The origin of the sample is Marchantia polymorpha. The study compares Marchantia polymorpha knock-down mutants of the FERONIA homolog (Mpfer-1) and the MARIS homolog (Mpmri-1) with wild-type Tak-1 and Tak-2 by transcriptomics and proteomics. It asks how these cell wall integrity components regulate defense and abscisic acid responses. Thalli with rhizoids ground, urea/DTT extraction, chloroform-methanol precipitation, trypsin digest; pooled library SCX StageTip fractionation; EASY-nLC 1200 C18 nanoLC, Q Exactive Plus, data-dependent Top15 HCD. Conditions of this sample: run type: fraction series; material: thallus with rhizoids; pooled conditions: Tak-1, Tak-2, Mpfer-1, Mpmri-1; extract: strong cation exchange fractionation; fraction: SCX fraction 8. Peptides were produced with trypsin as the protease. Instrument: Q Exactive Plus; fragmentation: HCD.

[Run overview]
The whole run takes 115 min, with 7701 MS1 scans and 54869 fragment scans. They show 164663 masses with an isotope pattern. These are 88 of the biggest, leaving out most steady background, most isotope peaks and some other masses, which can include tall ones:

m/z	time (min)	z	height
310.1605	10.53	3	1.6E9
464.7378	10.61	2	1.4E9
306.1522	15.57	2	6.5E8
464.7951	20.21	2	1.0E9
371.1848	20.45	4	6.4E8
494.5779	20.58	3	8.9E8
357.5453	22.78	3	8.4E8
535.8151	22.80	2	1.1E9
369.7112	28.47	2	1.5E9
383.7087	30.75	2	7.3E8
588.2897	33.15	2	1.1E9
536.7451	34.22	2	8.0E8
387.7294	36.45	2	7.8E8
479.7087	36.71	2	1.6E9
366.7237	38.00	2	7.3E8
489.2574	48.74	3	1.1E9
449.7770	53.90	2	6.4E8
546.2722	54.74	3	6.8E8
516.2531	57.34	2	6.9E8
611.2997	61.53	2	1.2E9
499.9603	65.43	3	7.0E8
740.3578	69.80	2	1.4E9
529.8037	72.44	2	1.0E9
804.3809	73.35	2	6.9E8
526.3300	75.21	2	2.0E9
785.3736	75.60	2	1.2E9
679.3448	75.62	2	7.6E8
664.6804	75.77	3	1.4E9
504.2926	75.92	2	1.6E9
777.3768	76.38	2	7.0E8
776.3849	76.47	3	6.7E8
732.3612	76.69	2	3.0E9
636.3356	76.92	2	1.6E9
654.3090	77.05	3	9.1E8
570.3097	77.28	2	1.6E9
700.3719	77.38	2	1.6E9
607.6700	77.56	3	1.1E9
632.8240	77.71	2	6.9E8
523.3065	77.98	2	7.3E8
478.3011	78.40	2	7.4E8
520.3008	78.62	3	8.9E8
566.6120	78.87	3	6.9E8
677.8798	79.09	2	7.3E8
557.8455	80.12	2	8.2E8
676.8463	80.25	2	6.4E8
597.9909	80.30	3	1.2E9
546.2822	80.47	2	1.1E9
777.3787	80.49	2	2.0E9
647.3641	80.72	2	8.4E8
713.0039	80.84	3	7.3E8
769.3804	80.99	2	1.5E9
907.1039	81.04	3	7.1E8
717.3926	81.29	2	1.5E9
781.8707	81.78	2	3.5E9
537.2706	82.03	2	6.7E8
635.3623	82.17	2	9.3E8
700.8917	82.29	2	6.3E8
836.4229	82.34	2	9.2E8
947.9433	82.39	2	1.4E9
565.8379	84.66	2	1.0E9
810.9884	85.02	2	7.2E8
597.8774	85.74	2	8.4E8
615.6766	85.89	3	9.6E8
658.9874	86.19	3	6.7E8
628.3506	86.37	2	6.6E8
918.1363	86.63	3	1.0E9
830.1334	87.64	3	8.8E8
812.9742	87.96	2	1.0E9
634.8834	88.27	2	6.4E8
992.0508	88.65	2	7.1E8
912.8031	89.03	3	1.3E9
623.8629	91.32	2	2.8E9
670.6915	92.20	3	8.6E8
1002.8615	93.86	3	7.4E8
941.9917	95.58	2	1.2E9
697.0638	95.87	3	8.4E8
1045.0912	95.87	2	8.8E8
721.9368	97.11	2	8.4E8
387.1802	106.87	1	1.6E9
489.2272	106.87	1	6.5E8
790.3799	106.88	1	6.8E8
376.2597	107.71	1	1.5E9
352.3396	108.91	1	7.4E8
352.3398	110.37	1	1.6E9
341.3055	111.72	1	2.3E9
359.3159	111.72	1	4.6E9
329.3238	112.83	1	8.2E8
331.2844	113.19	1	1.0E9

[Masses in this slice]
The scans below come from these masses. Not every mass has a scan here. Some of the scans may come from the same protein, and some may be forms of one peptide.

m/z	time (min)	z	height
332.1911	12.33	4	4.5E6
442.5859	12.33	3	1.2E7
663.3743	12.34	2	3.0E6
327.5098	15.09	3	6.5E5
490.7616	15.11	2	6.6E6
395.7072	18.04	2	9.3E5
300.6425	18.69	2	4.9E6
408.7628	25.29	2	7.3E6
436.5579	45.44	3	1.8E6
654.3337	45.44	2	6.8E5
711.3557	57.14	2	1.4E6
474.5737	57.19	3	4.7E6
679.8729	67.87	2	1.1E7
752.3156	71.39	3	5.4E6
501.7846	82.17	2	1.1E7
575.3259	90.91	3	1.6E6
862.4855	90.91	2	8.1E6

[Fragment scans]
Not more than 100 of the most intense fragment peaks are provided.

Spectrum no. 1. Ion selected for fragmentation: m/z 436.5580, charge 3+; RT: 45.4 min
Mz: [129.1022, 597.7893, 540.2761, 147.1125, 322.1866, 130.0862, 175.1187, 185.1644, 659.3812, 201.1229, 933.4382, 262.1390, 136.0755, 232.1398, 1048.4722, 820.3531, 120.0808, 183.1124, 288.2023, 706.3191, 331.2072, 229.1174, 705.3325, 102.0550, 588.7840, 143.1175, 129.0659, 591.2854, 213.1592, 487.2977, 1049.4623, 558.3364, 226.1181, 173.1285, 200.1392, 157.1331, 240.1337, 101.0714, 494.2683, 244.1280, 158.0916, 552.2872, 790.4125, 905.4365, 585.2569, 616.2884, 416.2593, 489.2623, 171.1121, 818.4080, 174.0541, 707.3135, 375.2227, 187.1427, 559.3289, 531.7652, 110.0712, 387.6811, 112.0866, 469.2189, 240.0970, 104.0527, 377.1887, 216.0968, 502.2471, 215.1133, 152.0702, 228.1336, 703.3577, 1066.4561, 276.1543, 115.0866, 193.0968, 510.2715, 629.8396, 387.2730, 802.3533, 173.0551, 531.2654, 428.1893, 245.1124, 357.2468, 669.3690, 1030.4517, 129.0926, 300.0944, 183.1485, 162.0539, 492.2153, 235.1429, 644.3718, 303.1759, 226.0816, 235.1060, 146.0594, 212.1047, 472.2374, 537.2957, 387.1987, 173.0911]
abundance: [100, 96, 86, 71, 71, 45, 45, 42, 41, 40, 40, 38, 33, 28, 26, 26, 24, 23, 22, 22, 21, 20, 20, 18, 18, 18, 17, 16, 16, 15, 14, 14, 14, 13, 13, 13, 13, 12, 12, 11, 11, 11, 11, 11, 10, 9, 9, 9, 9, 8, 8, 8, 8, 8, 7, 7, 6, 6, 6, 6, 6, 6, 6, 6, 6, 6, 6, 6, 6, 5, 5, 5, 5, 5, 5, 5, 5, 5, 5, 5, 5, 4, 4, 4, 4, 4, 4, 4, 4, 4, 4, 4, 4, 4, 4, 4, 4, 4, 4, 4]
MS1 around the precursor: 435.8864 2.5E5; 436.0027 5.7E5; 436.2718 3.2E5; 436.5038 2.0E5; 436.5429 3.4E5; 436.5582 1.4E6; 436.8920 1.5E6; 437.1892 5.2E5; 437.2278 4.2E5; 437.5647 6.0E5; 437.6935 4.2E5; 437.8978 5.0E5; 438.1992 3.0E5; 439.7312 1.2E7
Call: LDGYRVDNLDK
Match probability: 99%
Annotated peaks:
- y1-H2O, 129.1022
- y10²⁺, 597.7893
- y9²⁺, 540.2761
- y1, 147.1125
- y1-NH3, 130.0862
- a2, 201.1229
- b8, 933.4382
- y2, 262.1390
- imm Y, 136.0755
- b2, 229.1174
- y10-H2O²⁺, 588.7840
- y2-H2O, 244.1280
- y4, 489.2623
- y3, 375.2227
- y9-NH3²⁺, 531.7652
- imm R-NH3, 112.0866
- y6, 703.3577
- y9-H2O²⁺, 531.2654
- y2-NH3, 245.1124
- int(DGYR), 492.2153
- y4-NH3, 472.2374

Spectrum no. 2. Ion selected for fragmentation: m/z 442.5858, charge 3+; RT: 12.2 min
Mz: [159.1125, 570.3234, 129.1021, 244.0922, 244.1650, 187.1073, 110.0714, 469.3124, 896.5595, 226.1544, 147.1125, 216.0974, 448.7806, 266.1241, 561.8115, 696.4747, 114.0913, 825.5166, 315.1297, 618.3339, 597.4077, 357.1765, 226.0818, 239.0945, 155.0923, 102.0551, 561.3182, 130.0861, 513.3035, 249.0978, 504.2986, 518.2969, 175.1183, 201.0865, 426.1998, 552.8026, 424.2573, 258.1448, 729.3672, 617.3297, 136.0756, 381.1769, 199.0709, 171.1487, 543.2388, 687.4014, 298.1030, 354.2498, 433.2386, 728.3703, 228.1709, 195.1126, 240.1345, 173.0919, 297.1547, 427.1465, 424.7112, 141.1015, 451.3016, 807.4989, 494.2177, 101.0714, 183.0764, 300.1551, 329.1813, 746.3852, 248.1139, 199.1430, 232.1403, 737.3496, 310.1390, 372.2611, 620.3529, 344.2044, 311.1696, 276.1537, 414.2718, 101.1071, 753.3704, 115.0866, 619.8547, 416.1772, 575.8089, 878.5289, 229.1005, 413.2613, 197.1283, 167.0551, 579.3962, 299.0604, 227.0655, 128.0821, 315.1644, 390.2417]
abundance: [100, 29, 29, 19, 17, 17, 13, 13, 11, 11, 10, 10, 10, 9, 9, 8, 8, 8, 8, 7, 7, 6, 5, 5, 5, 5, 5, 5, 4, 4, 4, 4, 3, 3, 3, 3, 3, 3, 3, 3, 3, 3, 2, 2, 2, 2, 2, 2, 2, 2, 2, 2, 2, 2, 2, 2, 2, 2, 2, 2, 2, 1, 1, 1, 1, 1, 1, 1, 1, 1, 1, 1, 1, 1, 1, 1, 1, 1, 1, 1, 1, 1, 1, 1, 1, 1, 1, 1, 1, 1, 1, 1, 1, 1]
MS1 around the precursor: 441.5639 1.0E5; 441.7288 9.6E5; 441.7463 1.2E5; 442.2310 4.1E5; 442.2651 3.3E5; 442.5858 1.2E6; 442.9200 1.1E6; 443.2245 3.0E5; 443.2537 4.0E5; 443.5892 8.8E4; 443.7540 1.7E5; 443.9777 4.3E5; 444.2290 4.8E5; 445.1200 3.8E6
Call: SVNEAEVKPKPK
Match probability: 99%
Annotated peaks:
- a2, 159.1125
- y10²⁺, 570.3234
- y1-H2O, 129.1021
- int(NE), 244.0922
- y2, 244.1650
- b2, 187.1073
- y4, 469.3124
- y8, 896.5595
- y2-H2O, 226.1544
- y1, 147.1125
- int(NE-CO), 216.0974
- y8²⁺, 448.7806
- y10-NH3²⁺, 561.8115
- y6, 696.4747
- y7, 825.5166
- int(NEA), 315.1297
- y5, 597.4077
- int(NE-H2O), 226.0818
- imm E, 102.0551
- y10-H2O²⁺, 561.3182
- y1-NH3, 130.0861
- y9²⁺, 513.3035
- y9-H2O²⁺, 504.2986
- int(EA), 201.0865
- y3-H2O, 354.2498
- int(VK), 228.1709
- int(EA-CO), 173.0919
- y4-H2O, 451.3016
- int(EA-H2O), 183.0764
- int(AEV), 300.1551
- y3, 372.2611
- y11²⁺ 13C, 620.3529
- imm K, 101.1071
- y11²⁺, 619.8547
- y7²⁺, 413.2613

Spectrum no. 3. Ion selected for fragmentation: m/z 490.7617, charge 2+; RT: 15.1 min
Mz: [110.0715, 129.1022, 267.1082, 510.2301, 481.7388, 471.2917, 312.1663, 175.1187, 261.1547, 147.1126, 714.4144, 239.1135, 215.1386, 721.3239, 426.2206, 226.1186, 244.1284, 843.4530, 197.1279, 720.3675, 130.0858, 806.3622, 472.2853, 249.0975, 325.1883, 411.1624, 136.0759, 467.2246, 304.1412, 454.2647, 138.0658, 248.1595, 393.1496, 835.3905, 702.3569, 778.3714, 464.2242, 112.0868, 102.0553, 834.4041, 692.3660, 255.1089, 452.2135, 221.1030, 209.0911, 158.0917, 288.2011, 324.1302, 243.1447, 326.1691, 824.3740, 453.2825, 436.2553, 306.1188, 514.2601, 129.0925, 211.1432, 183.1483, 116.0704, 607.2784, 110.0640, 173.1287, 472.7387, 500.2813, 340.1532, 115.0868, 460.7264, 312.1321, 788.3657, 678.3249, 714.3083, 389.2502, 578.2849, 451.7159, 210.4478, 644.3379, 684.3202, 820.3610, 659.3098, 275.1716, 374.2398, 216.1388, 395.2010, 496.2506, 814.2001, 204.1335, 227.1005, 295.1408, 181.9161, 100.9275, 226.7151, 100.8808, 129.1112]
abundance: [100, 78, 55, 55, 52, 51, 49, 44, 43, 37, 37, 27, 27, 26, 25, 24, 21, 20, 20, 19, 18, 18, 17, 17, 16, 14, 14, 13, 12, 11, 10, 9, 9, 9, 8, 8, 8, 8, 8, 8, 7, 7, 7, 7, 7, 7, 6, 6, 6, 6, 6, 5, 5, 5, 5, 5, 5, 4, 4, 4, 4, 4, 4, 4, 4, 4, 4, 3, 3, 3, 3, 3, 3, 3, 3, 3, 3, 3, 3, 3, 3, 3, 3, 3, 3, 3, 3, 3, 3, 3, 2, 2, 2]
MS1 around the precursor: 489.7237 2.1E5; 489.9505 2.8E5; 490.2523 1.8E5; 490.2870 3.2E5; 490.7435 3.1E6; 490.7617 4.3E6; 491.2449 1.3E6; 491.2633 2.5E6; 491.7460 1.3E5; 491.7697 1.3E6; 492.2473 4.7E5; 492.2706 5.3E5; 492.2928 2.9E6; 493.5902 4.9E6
Call: HEGSVPLNK
Match probability: 99%
Annotated peaks:
- imm H, 110.0715
- y1-H2O, 129.1022
- b2, 267.1082
- b5, 510.2301
- y4, 471.2917
- y2, 261.1547
- y1, 147.1126
- y7, 714.4144
- a2, 239.1135
- y2-NH3, 244.1284
- y8, 843.4530
- int(VP), 197.1279
- b7, 720.3675
- y1-NH3, 130.0858
- b2-H2O, 249.0975
- int(PLN), 325.1883
- b4, 411.1624
- b6²⁺, 304.1412
- y4-NH3, 454.2647
- b4-H2O, 393.1496
- b7-H2O, 702.3569
- imm E, 102.0553
- b8, 834.4041
- b3, 324.1302
- y2-H2O, 243.1447
- y4-H2O, 453.2825
- b3-H2O, 306.1188
- int(PL), 211.1432
- int(PL-CO), 183.1483
- b6, 607.2784
- y3, 374.2398
- b6-H2O²⁺, 295.1408

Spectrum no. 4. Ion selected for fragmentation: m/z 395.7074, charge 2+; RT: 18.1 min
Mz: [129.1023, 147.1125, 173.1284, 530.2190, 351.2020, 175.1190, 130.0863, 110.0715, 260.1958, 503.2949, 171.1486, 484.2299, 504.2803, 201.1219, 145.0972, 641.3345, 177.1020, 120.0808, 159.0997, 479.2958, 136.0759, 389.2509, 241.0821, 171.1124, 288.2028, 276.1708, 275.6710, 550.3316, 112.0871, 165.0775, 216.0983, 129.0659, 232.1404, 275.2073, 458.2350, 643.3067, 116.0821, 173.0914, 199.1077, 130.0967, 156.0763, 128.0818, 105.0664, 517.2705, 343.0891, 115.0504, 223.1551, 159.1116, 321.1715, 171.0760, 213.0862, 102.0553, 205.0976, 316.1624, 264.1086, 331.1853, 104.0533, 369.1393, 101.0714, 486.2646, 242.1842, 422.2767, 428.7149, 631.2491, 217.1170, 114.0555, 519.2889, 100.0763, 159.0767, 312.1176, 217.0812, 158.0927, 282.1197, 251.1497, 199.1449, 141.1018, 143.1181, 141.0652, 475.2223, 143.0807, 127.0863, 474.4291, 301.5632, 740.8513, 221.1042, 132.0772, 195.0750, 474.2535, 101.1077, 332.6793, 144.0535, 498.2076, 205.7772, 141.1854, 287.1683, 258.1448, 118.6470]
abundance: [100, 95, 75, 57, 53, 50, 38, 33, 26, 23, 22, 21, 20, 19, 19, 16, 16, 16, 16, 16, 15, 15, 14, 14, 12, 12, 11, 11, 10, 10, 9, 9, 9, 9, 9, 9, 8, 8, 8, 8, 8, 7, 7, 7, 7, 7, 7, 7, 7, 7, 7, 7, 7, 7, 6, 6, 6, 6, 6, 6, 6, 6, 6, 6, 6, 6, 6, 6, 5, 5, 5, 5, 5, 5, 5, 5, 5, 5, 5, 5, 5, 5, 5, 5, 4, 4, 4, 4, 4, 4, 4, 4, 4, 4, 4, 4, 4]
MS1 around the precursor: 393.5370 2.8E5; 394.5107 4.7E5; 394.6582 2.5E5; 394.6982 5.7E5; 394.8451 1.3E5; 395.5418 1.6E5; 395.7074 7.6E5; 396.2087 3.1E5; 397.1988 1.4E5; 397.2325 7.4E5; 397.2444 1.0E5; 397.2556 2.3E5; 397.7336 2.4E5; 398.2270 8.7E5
Call: (pyro)-QEAGFKK
Match probability: 99%
Annotated peaks:
- y1-H2O, 129.1023
- y1, 147.1125
- y1-NH3, 130.0863
- imm F, 120.0808
- y4, 479.2958
- b2, 241.0821
- y5²⁺, 275.6710
- y5, 550.3316
- y2, 275.2073
- a2, 213.0862
- imm E, 102.0553
- y6-H2O²⁺, 331.1853
- b4, 369.1393
- imm Q, 101.0714
- y3, 422.2767
- b3, 312.1176
- imm K, 101.1077

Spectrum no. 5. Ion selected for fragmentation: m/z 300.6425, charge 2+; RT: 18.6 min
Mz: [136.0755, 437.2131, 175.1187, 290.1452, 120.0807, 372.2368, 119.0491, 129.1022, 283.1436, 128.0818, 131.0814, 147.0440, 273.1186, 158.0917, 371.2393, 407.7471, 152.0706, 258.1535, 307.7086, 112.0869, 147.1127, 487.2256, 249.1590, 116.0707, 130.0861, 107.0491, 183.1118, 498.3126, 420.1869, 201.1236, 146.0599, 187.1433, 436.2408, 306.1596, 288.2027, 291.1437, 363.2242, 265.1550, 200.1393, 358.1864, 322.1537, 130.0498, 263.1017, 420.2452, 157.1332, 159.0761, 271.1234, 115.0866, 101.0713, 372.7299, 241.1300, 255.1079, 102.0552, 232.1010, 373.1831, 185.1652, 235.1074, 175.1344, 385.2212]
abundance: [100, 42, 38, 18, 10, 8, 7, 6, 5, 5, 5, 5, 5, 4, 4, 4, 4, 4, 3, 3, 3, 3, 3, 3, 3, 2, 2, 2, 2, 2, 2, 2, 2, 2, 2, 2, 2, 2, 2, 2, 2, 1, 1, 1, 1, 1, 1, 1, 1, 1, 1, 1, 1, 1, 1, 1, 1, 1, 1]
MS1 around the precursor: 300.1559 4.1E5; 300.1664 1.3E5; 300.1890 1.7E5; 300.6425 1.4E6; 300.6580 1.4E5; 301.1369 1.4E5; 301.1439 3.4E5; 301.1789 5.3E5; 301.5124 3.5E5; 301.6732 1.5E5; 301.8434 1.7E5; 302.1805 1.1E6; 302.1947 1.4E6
Call: not identified

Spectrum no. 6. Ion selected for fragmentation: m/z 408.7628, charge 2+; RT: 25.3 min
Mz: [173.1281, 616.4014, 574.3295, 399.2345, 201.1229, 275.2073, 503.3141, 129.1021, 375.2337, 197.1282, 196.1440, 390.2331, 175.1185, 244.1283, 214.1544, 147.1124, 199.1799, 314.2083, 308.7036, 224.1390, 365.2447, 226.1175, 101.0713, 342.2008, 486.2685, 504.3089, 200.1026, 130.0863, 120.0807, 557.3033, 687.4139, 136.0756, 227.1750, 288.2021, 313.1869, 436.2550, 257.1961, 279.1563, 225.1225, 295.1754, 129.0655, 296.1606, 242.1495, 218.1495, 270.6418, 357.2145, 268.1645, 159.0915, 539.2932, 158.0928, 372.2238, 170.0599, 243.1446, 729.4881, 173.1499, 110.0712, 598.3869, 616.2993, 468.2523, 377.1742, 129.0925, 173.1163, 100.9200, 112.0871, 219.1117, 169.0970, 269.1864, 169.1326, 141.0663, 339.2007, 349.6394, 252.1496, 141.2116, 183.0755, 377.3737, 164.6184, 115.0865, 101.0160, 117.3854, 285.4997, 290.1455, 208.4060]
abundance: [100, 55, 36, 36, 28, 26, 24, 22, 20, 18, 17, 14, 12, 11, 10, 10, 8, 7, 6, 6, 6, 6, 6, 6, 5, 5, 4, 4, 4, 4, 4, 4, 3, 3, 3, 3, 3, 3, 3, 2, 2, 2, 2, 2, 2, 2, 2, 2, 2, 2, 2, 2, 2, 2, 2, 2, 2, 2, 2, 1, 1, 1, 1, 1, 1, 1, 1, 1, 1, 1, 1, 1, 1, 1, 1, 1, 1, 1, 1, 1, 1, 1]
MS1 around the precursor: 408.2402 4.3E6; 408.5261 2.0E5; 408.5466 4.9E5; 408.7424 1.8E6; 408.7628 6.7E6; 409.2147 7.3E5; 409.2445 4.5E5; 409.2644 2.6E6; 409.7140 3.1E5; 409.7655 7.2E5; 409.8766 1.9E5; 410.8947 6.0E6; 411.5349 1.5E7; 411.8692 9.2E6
Call: SLLIDKK
Match probability: 99%
Annotated peaks:
- a2, 173.1281
- y5, 616.4014
- b2, 201.1229
- y2, 275.2073
- y4, 503.3141
- y1-H2O, 129.1021
- y3, 390.2331
- int(DK), 244.1283
- y1, 147.1124
- int(LL-CO), 199.1799
- b3, 314.2083
- y5²⁺, 308.7036
- y6²⁺, 365.2447
- int(LID), 342.2008
- y1-NH3, 130.0863
- int(LL), 227.1750
- y2-H2O, 257.1961
- int(IDK), 357.2145
- y3-H2O, 372.2238
- y6, 729.4881
- y5-H2O, 598.3869

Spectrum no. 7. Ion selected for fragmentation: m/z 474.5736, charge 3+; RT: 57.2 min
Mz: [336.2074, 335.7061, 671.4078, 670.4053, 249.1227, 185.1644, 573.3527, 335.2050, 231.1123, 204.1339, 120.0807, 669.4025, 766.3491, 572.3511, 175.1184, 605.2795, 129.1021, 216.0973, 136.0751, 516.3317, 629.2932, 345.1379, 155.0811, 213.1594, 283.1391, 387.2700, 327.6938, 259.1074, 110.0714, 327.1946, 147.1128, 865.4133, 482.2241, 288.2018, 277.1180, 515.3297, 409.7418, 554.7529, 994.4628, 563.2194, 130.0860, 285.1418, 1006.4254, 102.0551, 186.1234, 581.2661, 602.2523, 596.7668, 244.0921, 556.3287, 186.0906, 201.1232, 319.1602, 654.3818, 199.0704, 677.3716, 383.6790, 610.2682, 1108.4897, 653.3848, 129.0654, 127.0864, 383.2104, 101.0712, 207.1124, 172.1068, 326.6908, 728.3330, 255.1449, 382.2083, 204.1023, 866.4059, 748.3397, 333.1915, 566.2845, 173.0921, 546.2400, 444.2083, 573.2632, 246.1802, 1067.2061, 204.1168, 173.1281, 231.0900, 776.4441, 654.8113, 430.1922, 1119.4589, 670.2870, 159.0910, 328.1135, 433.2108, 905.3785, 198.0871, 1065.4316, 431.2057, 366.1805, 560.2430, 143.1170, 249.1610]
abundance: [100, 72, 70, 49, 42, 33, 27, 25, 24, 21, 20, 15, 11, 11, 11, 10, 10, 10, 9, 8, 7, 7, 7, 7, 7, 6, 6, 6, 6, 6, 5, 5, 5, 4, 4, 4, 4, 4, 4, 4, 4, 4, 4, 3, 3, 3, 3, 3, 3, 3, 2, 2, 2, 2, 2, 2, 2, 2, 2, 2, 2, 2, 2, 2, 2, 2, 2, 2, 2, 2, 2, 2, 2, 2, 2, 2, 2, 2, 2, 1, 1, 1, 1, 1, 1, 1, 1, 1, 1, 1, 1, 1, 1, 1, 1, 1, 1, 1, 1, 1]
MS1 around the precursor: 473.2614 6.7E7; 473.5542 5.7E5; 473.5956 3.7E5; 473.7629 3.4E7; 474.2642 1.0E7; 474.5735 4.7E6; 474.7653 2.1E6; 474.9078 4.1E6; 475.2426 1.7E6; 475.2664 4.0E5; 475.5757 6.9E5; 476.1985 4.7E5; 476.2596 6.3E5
Call: LVTNEVHFYDGK
Match probability: 99%
Annotated peaks:
- a2, 185.1644
- y2, 204.1339
- imm F, 120.0807
- y6, 766.3491
- y10²⁺, 605.2795
- y1-H2O, 129.1021
- imm Y, 136.0751
- y5, 629.2932
- int(TNE), 345.1379
- b2, 213.1594
- imm H, 110.0714
- y1, 147.1128
- y7, 865.4133
- y4, 482.2241
- y9²⁺, 554.7529
- y8, 994.4628
- y1-NH3, 130.0860
- imm E, 102.0551
- y2-H2O, 186.1234
- y10-NH3²⁺, 596.7668
- y3, 319.1602
- y6²⁺, 383.6790
- y6-H2O, 748.3397
- y9-NH3²⁺, 546.2400
- int(VTNE), 444.2083
- y11²⁺, 654.8113
- y7²⁺, 433.2108
Looks chimeric with: EFPGQVLR, charge 2, m/z 473.26; its peaks: y1 175.1184, b2 277.1180, y2 288.2018, y3 387.2700, y4 515.3297, y5 572.3511, y6 669.4025

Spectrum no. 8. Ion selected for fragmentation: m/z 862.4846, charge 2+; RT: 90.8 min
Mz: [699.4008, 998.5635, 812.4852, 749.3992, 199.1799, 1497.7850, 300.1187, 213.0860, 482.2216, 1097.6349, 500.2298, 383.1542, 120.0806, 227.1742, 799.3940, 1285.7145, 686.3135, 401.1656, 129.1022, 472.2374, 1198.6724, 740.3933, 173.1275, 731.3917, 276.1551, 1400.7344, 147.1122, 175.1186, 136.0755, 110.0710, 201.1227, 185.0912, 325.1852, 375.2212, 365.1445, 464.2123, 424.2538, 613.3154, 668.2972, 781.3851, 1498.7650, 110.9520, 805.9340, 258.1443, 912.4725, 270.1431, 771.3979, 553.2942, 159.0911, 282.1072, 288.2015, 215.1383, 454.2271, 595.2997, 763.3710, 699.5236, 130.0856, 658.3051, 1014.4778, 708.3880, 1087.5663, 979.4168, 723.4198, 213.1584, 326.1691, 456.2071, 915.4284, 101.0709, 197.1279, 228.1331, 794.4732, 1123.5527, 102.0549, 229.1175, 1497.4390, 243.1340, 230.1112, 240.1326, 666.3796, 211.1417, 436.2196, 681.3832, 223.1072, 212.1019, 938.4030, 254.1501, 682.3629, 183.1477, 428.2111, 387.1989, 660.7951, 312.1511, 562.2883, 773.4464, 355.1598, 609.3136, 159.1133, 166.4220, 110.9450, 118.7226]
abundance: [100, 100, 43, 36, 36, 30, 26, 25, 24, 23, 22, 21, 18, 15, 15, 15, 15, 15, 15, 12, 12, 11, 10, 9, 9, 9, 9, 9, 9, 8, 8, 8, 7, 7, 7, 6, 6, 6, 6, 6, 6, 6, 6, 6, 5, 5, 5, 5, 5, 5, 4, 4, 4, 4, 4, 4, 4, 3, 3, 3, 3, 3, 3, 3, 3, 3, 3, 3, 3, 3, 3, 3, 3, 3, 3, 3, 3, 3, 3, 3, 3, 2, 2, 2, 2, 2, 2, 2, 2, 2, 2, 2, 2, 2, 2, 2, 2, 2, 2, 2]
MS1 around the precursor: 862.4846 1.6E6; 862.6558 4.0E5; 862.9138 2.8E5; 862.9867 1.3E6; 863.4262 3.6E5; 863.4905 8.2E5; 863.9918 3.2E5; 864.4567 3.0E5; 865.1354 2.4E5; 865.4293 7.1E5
Call: ILPDSTVWLPNLVEK
Match probability: 99%
Annotated peaks:
- y6, 699.4008
- y8, 998.5635
- y7, 812.4852
- y13²⁺, 749.3992
- a2, 199.1799
- y13, 1497.7850
- int(PDS), 300.1187
- int(PD), 213.0860
- y9, 1097.6349
- int(PDSTV), 500.2298
- b2, 227.1742
- y11, 1285.7145
- int(PDSTVW), 686.3135
- int(PDST), 401.1656
- y1-H2O, 129.1022
- y10, 1198.6724
- y13-H2O²⁺, 740.3933
- int(TV-CO), 173.1275
- y2, 276.1551
- y12, 1400.7344
- y1, 147.1122
- int(TV), 201.1227
- int(PD-CO), 185.0912
- int(LPN), 325.1852
- y3, 375.2212
- int(PNLV), 424.2538
- y14²⁺, 805.9340
- y2-H2O, 258.1443
- b8, 912.4725
- int(PNLVE), 553.2942
- imm W, 159.0911
- int(PDS-H2O), 282.1072
- y1-NH3, 130.0856
- b7-H2O, 708.3880
- int(LV), 213.1584
- int(LPD), 326.1691
- int(NL), 228.1331
- y7-H2O, 794.4732
- imm E, 102.0549
- int(VE), 229.1175
- int(LP), 211.1417
- y6-H2O, 681.3832
- int(PN), 212.1019
- int(LP-CO), 183.1477
- int(TVW), 387.1989
- b6-H2O, 609.3136

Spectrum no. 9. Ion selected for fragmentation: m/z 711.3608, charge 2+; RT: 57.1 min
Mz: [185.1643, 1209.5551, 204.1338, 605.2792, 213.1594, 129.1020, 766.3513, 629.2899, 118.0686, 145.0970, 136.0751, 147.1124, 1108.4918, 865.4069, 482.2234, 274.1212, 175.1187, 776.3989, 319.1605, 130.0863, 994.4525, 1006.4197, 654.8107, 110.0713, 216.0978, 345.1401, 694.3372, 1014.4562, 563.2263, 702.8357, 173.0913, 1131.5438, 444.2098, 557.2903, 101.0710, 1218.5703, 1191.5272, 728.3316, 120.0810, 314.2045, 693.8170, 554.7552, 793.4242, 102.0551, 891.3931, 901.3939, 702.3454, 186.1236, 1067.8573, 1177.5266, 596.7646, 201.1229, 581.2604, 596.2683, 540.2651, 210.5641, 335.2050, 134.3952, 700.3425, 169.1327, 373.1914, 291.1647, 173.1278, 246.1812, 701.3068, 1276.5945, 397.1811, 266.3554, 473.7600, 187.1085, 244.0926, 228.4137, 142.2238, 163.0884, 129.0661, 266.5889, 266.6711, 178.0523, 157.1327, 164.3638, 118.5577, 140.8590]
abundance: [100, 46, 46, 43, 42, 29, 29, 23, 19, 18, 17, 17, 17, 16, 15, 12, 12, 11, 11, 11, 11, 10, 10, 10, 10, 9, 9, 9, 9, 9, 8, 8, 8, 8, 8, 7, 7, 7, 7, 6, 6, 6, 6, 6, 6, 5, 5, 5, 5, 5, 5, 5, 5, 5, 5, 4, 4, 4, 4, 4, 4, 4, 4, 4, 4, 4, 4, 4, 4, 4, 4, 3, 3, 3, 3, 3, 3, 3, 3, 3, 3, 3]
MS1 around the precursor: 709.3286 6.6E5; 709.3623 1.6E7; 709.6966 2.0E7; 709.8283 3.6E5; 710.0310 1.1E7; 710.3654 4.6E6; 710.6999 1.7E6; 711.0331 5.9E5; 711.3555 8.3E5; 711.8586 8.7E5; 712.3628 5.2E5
The same neutral mass as scan 7, in a different charge state and at about the same time. Recurring here: scan 7's y4, y5, y6, y7, y8, y9²⁺, y10²⁺ and y11²⁺.
Call: LVTNEVHFYDGK
Match probability: 90%
Annotated peaks:
- a2, 185.1643
- y10, 1209.5551
- y2, 204.1338
- y10²⁺, 605.2792
- b2, 213.1594
- y1-H2O, 129.1020
- y6, 766.3513
- y5, 629.2899
- imm Y, 136.0751
- y1, 147.1124
- y9, 1108.4918
- y7, 865.4069
- y4, 482.2234
- b7-NH3, 776.3989
- y3, 319.1605
- y1-NH3, 130.0863
- y8, 994.4525
- y11²⁺, 654.8107
- imm H, 110.0713
- int(TN), 216.0978
- int(TNE), 345.1401
- int(HFYD), 563.2263
- prec-NH3²⁺, 702.8357
- int(VTNE), 444.2098
- b5, 557.2903
- b10, 1218.5703
- y10-H2O, 1191.5272
- imm F, 120.0810
- b3, 314.2045
- y9²⁺, 554.7552
- b7, 793.4242
- imm E, 102.0551
- prec-H2O²⁺, 702.3454
- y2-H2O, 186.1236
- y10-NH3²⁺, 596.7646
- int(VT), 201.1229
- y10-H2O²⁺, 596.2683
- b5-NH3, 540.2651
- int(VT-CO), 173.1278
- y2-NH3, 187.1085
- int(NE), 244.0926

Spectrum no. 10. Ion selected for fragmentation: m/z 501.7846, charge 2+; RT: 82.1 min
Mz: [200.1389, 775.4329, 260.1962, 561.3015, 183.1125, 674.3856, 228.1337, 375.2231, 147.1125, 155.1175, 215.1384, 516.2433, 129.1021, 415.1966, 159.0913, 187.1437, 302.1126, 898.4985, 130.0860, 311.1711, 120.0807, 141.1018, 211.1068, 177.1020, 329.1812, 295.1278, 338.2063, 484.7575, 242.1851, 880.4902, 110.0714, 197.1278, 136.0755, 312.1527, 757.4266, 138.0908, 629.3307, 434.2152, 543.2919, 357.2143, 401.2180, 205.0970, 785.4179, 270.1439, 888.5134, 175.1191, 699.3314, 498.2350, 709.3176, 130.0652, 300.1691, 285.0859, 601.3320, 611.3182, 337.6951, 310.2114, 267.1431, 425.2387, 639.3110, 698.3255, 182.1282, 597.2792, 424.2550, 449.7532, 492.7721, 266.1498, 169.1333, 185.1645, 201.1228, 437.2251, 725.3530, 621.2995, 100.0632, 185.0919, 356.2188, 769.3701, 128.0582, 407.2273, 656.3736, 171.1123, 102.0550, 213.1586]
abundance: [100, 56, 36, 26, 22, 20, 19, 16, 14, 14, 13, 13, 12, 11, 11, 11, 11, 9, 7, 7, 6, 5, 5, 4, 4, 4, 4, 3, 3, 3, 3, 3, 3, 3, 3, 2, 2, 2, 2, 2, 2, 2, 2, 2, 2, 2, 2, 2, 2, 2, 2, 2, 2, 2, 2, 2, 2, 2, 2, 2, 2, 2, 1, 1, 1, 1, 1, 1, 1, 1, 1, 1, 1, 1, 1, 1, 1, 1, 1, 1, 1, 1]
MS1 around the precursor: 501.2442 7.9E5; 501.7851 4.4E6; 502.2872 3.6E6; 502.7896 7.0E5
Call: NLTLWDLK
Match probability: 99%
Annotated peaks:
- a2, 200.1389
- y6, 775.4329
- y2, 260.1962
- y4, 561.3015
- y5, 674.3856
- b2, 228.1337
- y3, 375.2231
- y1, 147.1125
- int(LT), 215.1384
- int(TLWD), 516.2433
- y1-H2O, 129.1021
- int(LWD), 415.1966
- imm W, 159.0913
- int(LT-CO), 187.1437
- int(WD), 302.1126
- y1-NH3, 130.0860
- b3-H2O, 311.1711
- b2-NH3, 211.1068
- b3, 329.1812
- y2-H2O, 242.1851
- int(LT-H2O), 197.1278
- b3-NH3, 312.1527
- y6-H2O, 757.4266
- y4-H2O, 543.2919
- y3-H2O, 357.2143
- int(TLW), 401.2180
- y7, 888.5134
- int(LW), 300.1691
- b5-NH3, 611.3182
- y5²⁺, 337.6951
- b4-NH3, 425.2387
- b4-H2O, 424.2550
- b6-H2O, 725.3530
- y5-H2O, 656.3736

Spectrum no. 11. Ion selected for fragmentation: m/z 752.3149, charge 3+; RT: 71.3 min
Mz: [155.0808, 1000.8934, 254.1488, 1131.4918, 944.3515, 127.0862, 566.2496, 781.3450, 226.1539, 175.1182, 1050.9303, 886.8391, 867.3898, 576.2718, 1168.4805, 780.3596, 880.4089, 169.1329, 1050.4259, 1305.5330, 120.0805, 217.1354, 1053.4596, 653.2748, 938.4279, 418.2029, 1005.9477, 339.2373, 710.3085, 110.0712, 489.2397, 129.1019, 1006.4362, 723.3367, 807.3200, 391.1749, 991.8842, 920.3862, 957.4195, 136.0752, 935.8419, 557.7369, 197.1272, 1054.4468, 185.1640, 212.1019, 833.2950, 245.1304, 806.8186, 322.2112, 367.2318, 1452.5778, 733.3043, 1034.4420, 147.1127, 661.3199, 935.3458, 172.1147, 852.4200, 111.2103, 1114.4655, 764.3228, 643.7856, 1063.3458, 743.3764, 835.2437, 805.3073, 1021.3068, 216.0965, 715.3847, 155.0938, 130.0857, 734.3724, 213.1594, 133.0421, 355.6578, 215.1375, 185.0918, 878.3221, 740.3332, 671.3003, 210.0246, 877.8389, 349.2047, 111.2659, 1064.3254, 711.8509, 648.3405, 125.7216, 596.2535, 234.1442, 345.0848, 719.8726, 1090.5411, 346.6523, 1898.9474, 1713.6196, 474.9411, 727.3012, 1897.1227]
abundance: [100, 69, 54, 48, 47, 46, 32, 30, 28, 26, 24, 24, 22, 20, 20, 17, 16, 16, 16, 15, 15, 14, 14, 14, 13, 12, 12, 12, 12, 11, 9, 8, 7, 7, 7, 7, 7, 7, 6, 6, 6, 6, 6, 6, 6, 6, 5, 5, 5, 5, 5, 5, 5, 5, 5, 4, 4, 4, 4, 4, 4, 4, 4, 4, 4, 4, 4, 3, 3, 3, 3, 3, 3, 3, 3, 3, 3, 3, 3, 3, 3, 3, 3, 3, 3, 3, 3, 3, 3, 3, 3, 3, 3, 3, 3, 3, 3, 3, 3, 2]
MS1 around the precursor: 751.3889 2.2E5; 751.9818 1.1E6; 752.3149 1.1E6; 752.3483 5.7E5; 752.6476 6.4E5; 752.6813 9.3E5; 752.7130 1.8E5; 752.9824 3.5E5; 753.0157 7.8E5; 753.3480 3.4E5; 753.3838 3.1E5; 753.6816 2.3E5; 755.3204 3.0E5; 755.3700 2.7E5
Call: GPVLDC(cam)C(cam)FHDDASGFSAGADR via the M+1 peak
Match probability: 99%
Annotated peaks:
- b2, 155.0808
- y18²⁺, 1000.8934
- b3, 254.1488
- y17²⁺, 944.3515
- a2, 127.0862
- a3, 226.1539
- y1, 175.1182
- y19²⁺ 13C, 1050.9303
- y16²⁺, 886.8391
- y9, 867.3898
- y6, 576.2718
- y12, 1168.4805
- y8, 780.3596
- int(PV-CO), 169.1329
- y19²⁺, 1050.4259
- y13, 1305.5330
- imm F, 120.0805
- y11, 1053.4596
- y13²⁺, 653.2748
- y10, 938.4279
- y4, 418.2029
- a4, 339.2373
- imm H, 110.0712
- y5, 489.2397
- y7, 723.3367
- y15²⁺ 13C, 807.3200
- y18-H2O²⁺, 991.8842
- y17-NH3²⁺, 935.8419
- int(PV), 197.1272
- int(VL-CO), 185.1640
- y15²⁺, 806.8186
- b4, 367.2318
- y17-H2O²⁺, 935.3458
- int(ASG), 216.0965
- int(VL), 213.1594
- imm C(cam), 133.0421
- y16-NH3²⁺, 878.3221
- y16-H2O²⁺, 877.8389

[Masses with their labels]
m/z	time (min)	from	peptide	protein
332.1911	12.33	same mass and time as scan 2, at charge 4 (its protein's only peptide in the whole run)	SVNEAEVKPKPK	Uncharacterized protein (A0A176VNZ6) (rests on one peptide)
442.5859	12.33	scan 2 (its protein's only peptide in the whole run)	SVNEAEVKPKPK	Uncharacterized protein (A0A176VNZ6) (rests on one peptide)
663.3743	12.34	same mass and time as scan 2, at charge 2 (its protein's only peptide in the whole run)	SVNEAEVKPKPK	Uncharacterized protein (A0A176VNZ6) (rests on one peptide)
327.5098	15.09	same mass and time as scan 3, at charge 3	HEGSVPLNK	Eukaryotic translation initiation factor 2A (A0AAF6B8M8)
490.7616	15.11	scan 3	HEGSVPLNK	Eukaryotic translation initiation factor 2A (A0AAF6B8M8)
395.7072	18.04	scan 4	(pyro)-QEAGFKK	AIG1-type G domain-containing protein (A0A176WN24)
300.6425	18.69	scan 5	unlabelled	-
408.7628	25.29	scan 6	SLLIDKK	AIG1-type G domain-containing protein (A0A176WN24)
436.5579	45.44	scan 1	LDGYRVDNLDK	AIG1-type G domain-containing protein (A0A176WN24)
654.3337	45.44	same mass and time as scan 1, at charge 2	LDGYRVDNLDK	AIG1-type G domain-containing protein (A0A176WN24)
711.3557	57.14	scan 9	LVTNEVHFYDGK	Eukaryotic translation initiation factor 2A (A0AAF6B8M8)
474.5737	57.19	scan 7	LVTNEVHFYDGK	Eukaryotic translation initiation factor 2A (A0AAF6B8M8)
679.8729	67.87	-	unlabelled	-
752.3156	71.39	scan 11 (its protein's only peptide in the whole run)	GPVLDC(cam)C(cam)FHDDASGFSAGADR via the M+1 peak	Uncharacterized protein (A0A176VNZ6) (rests on one peptide)
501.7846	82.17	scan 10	NLTLWDLK	Eukaryotic translation initiation factor 2A (A0AAF6B8M8)
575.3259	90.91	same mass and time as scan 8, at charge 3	ILPDSTVWLPNLVEK	AIG1-type G domain-containing protein (A0A176WN24)
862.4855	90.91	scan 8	ILPDSTVWLPNLVEK	AIG1-type G domain-containing protein (A0A176WN24)

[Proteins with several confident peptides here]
- Scans 1, 4, 6 and 8: 4 peptides of AIG1-type G domain-containing protein (AXG93_3559s1010, A0A176WN24). These scans cover residues 231-241, 293-299, 324-338 and 349-355 of its 456 residues.
- Scans 2 and 11: 2 peptides of Uncharacterized protein (AXG93_2318s1240, A0A176VNZ6). These scans cover residues 59-79 and 317-328 of its 333 residues.
- Scans 3, 7, 9 and 10: 3 peptides of Eukaryotic translation initiation factor 2A (Mp_4g10950, A0AAF6B8M8). These scans cover residues 101-108, 141-152 and 260-268 of its 493 residues.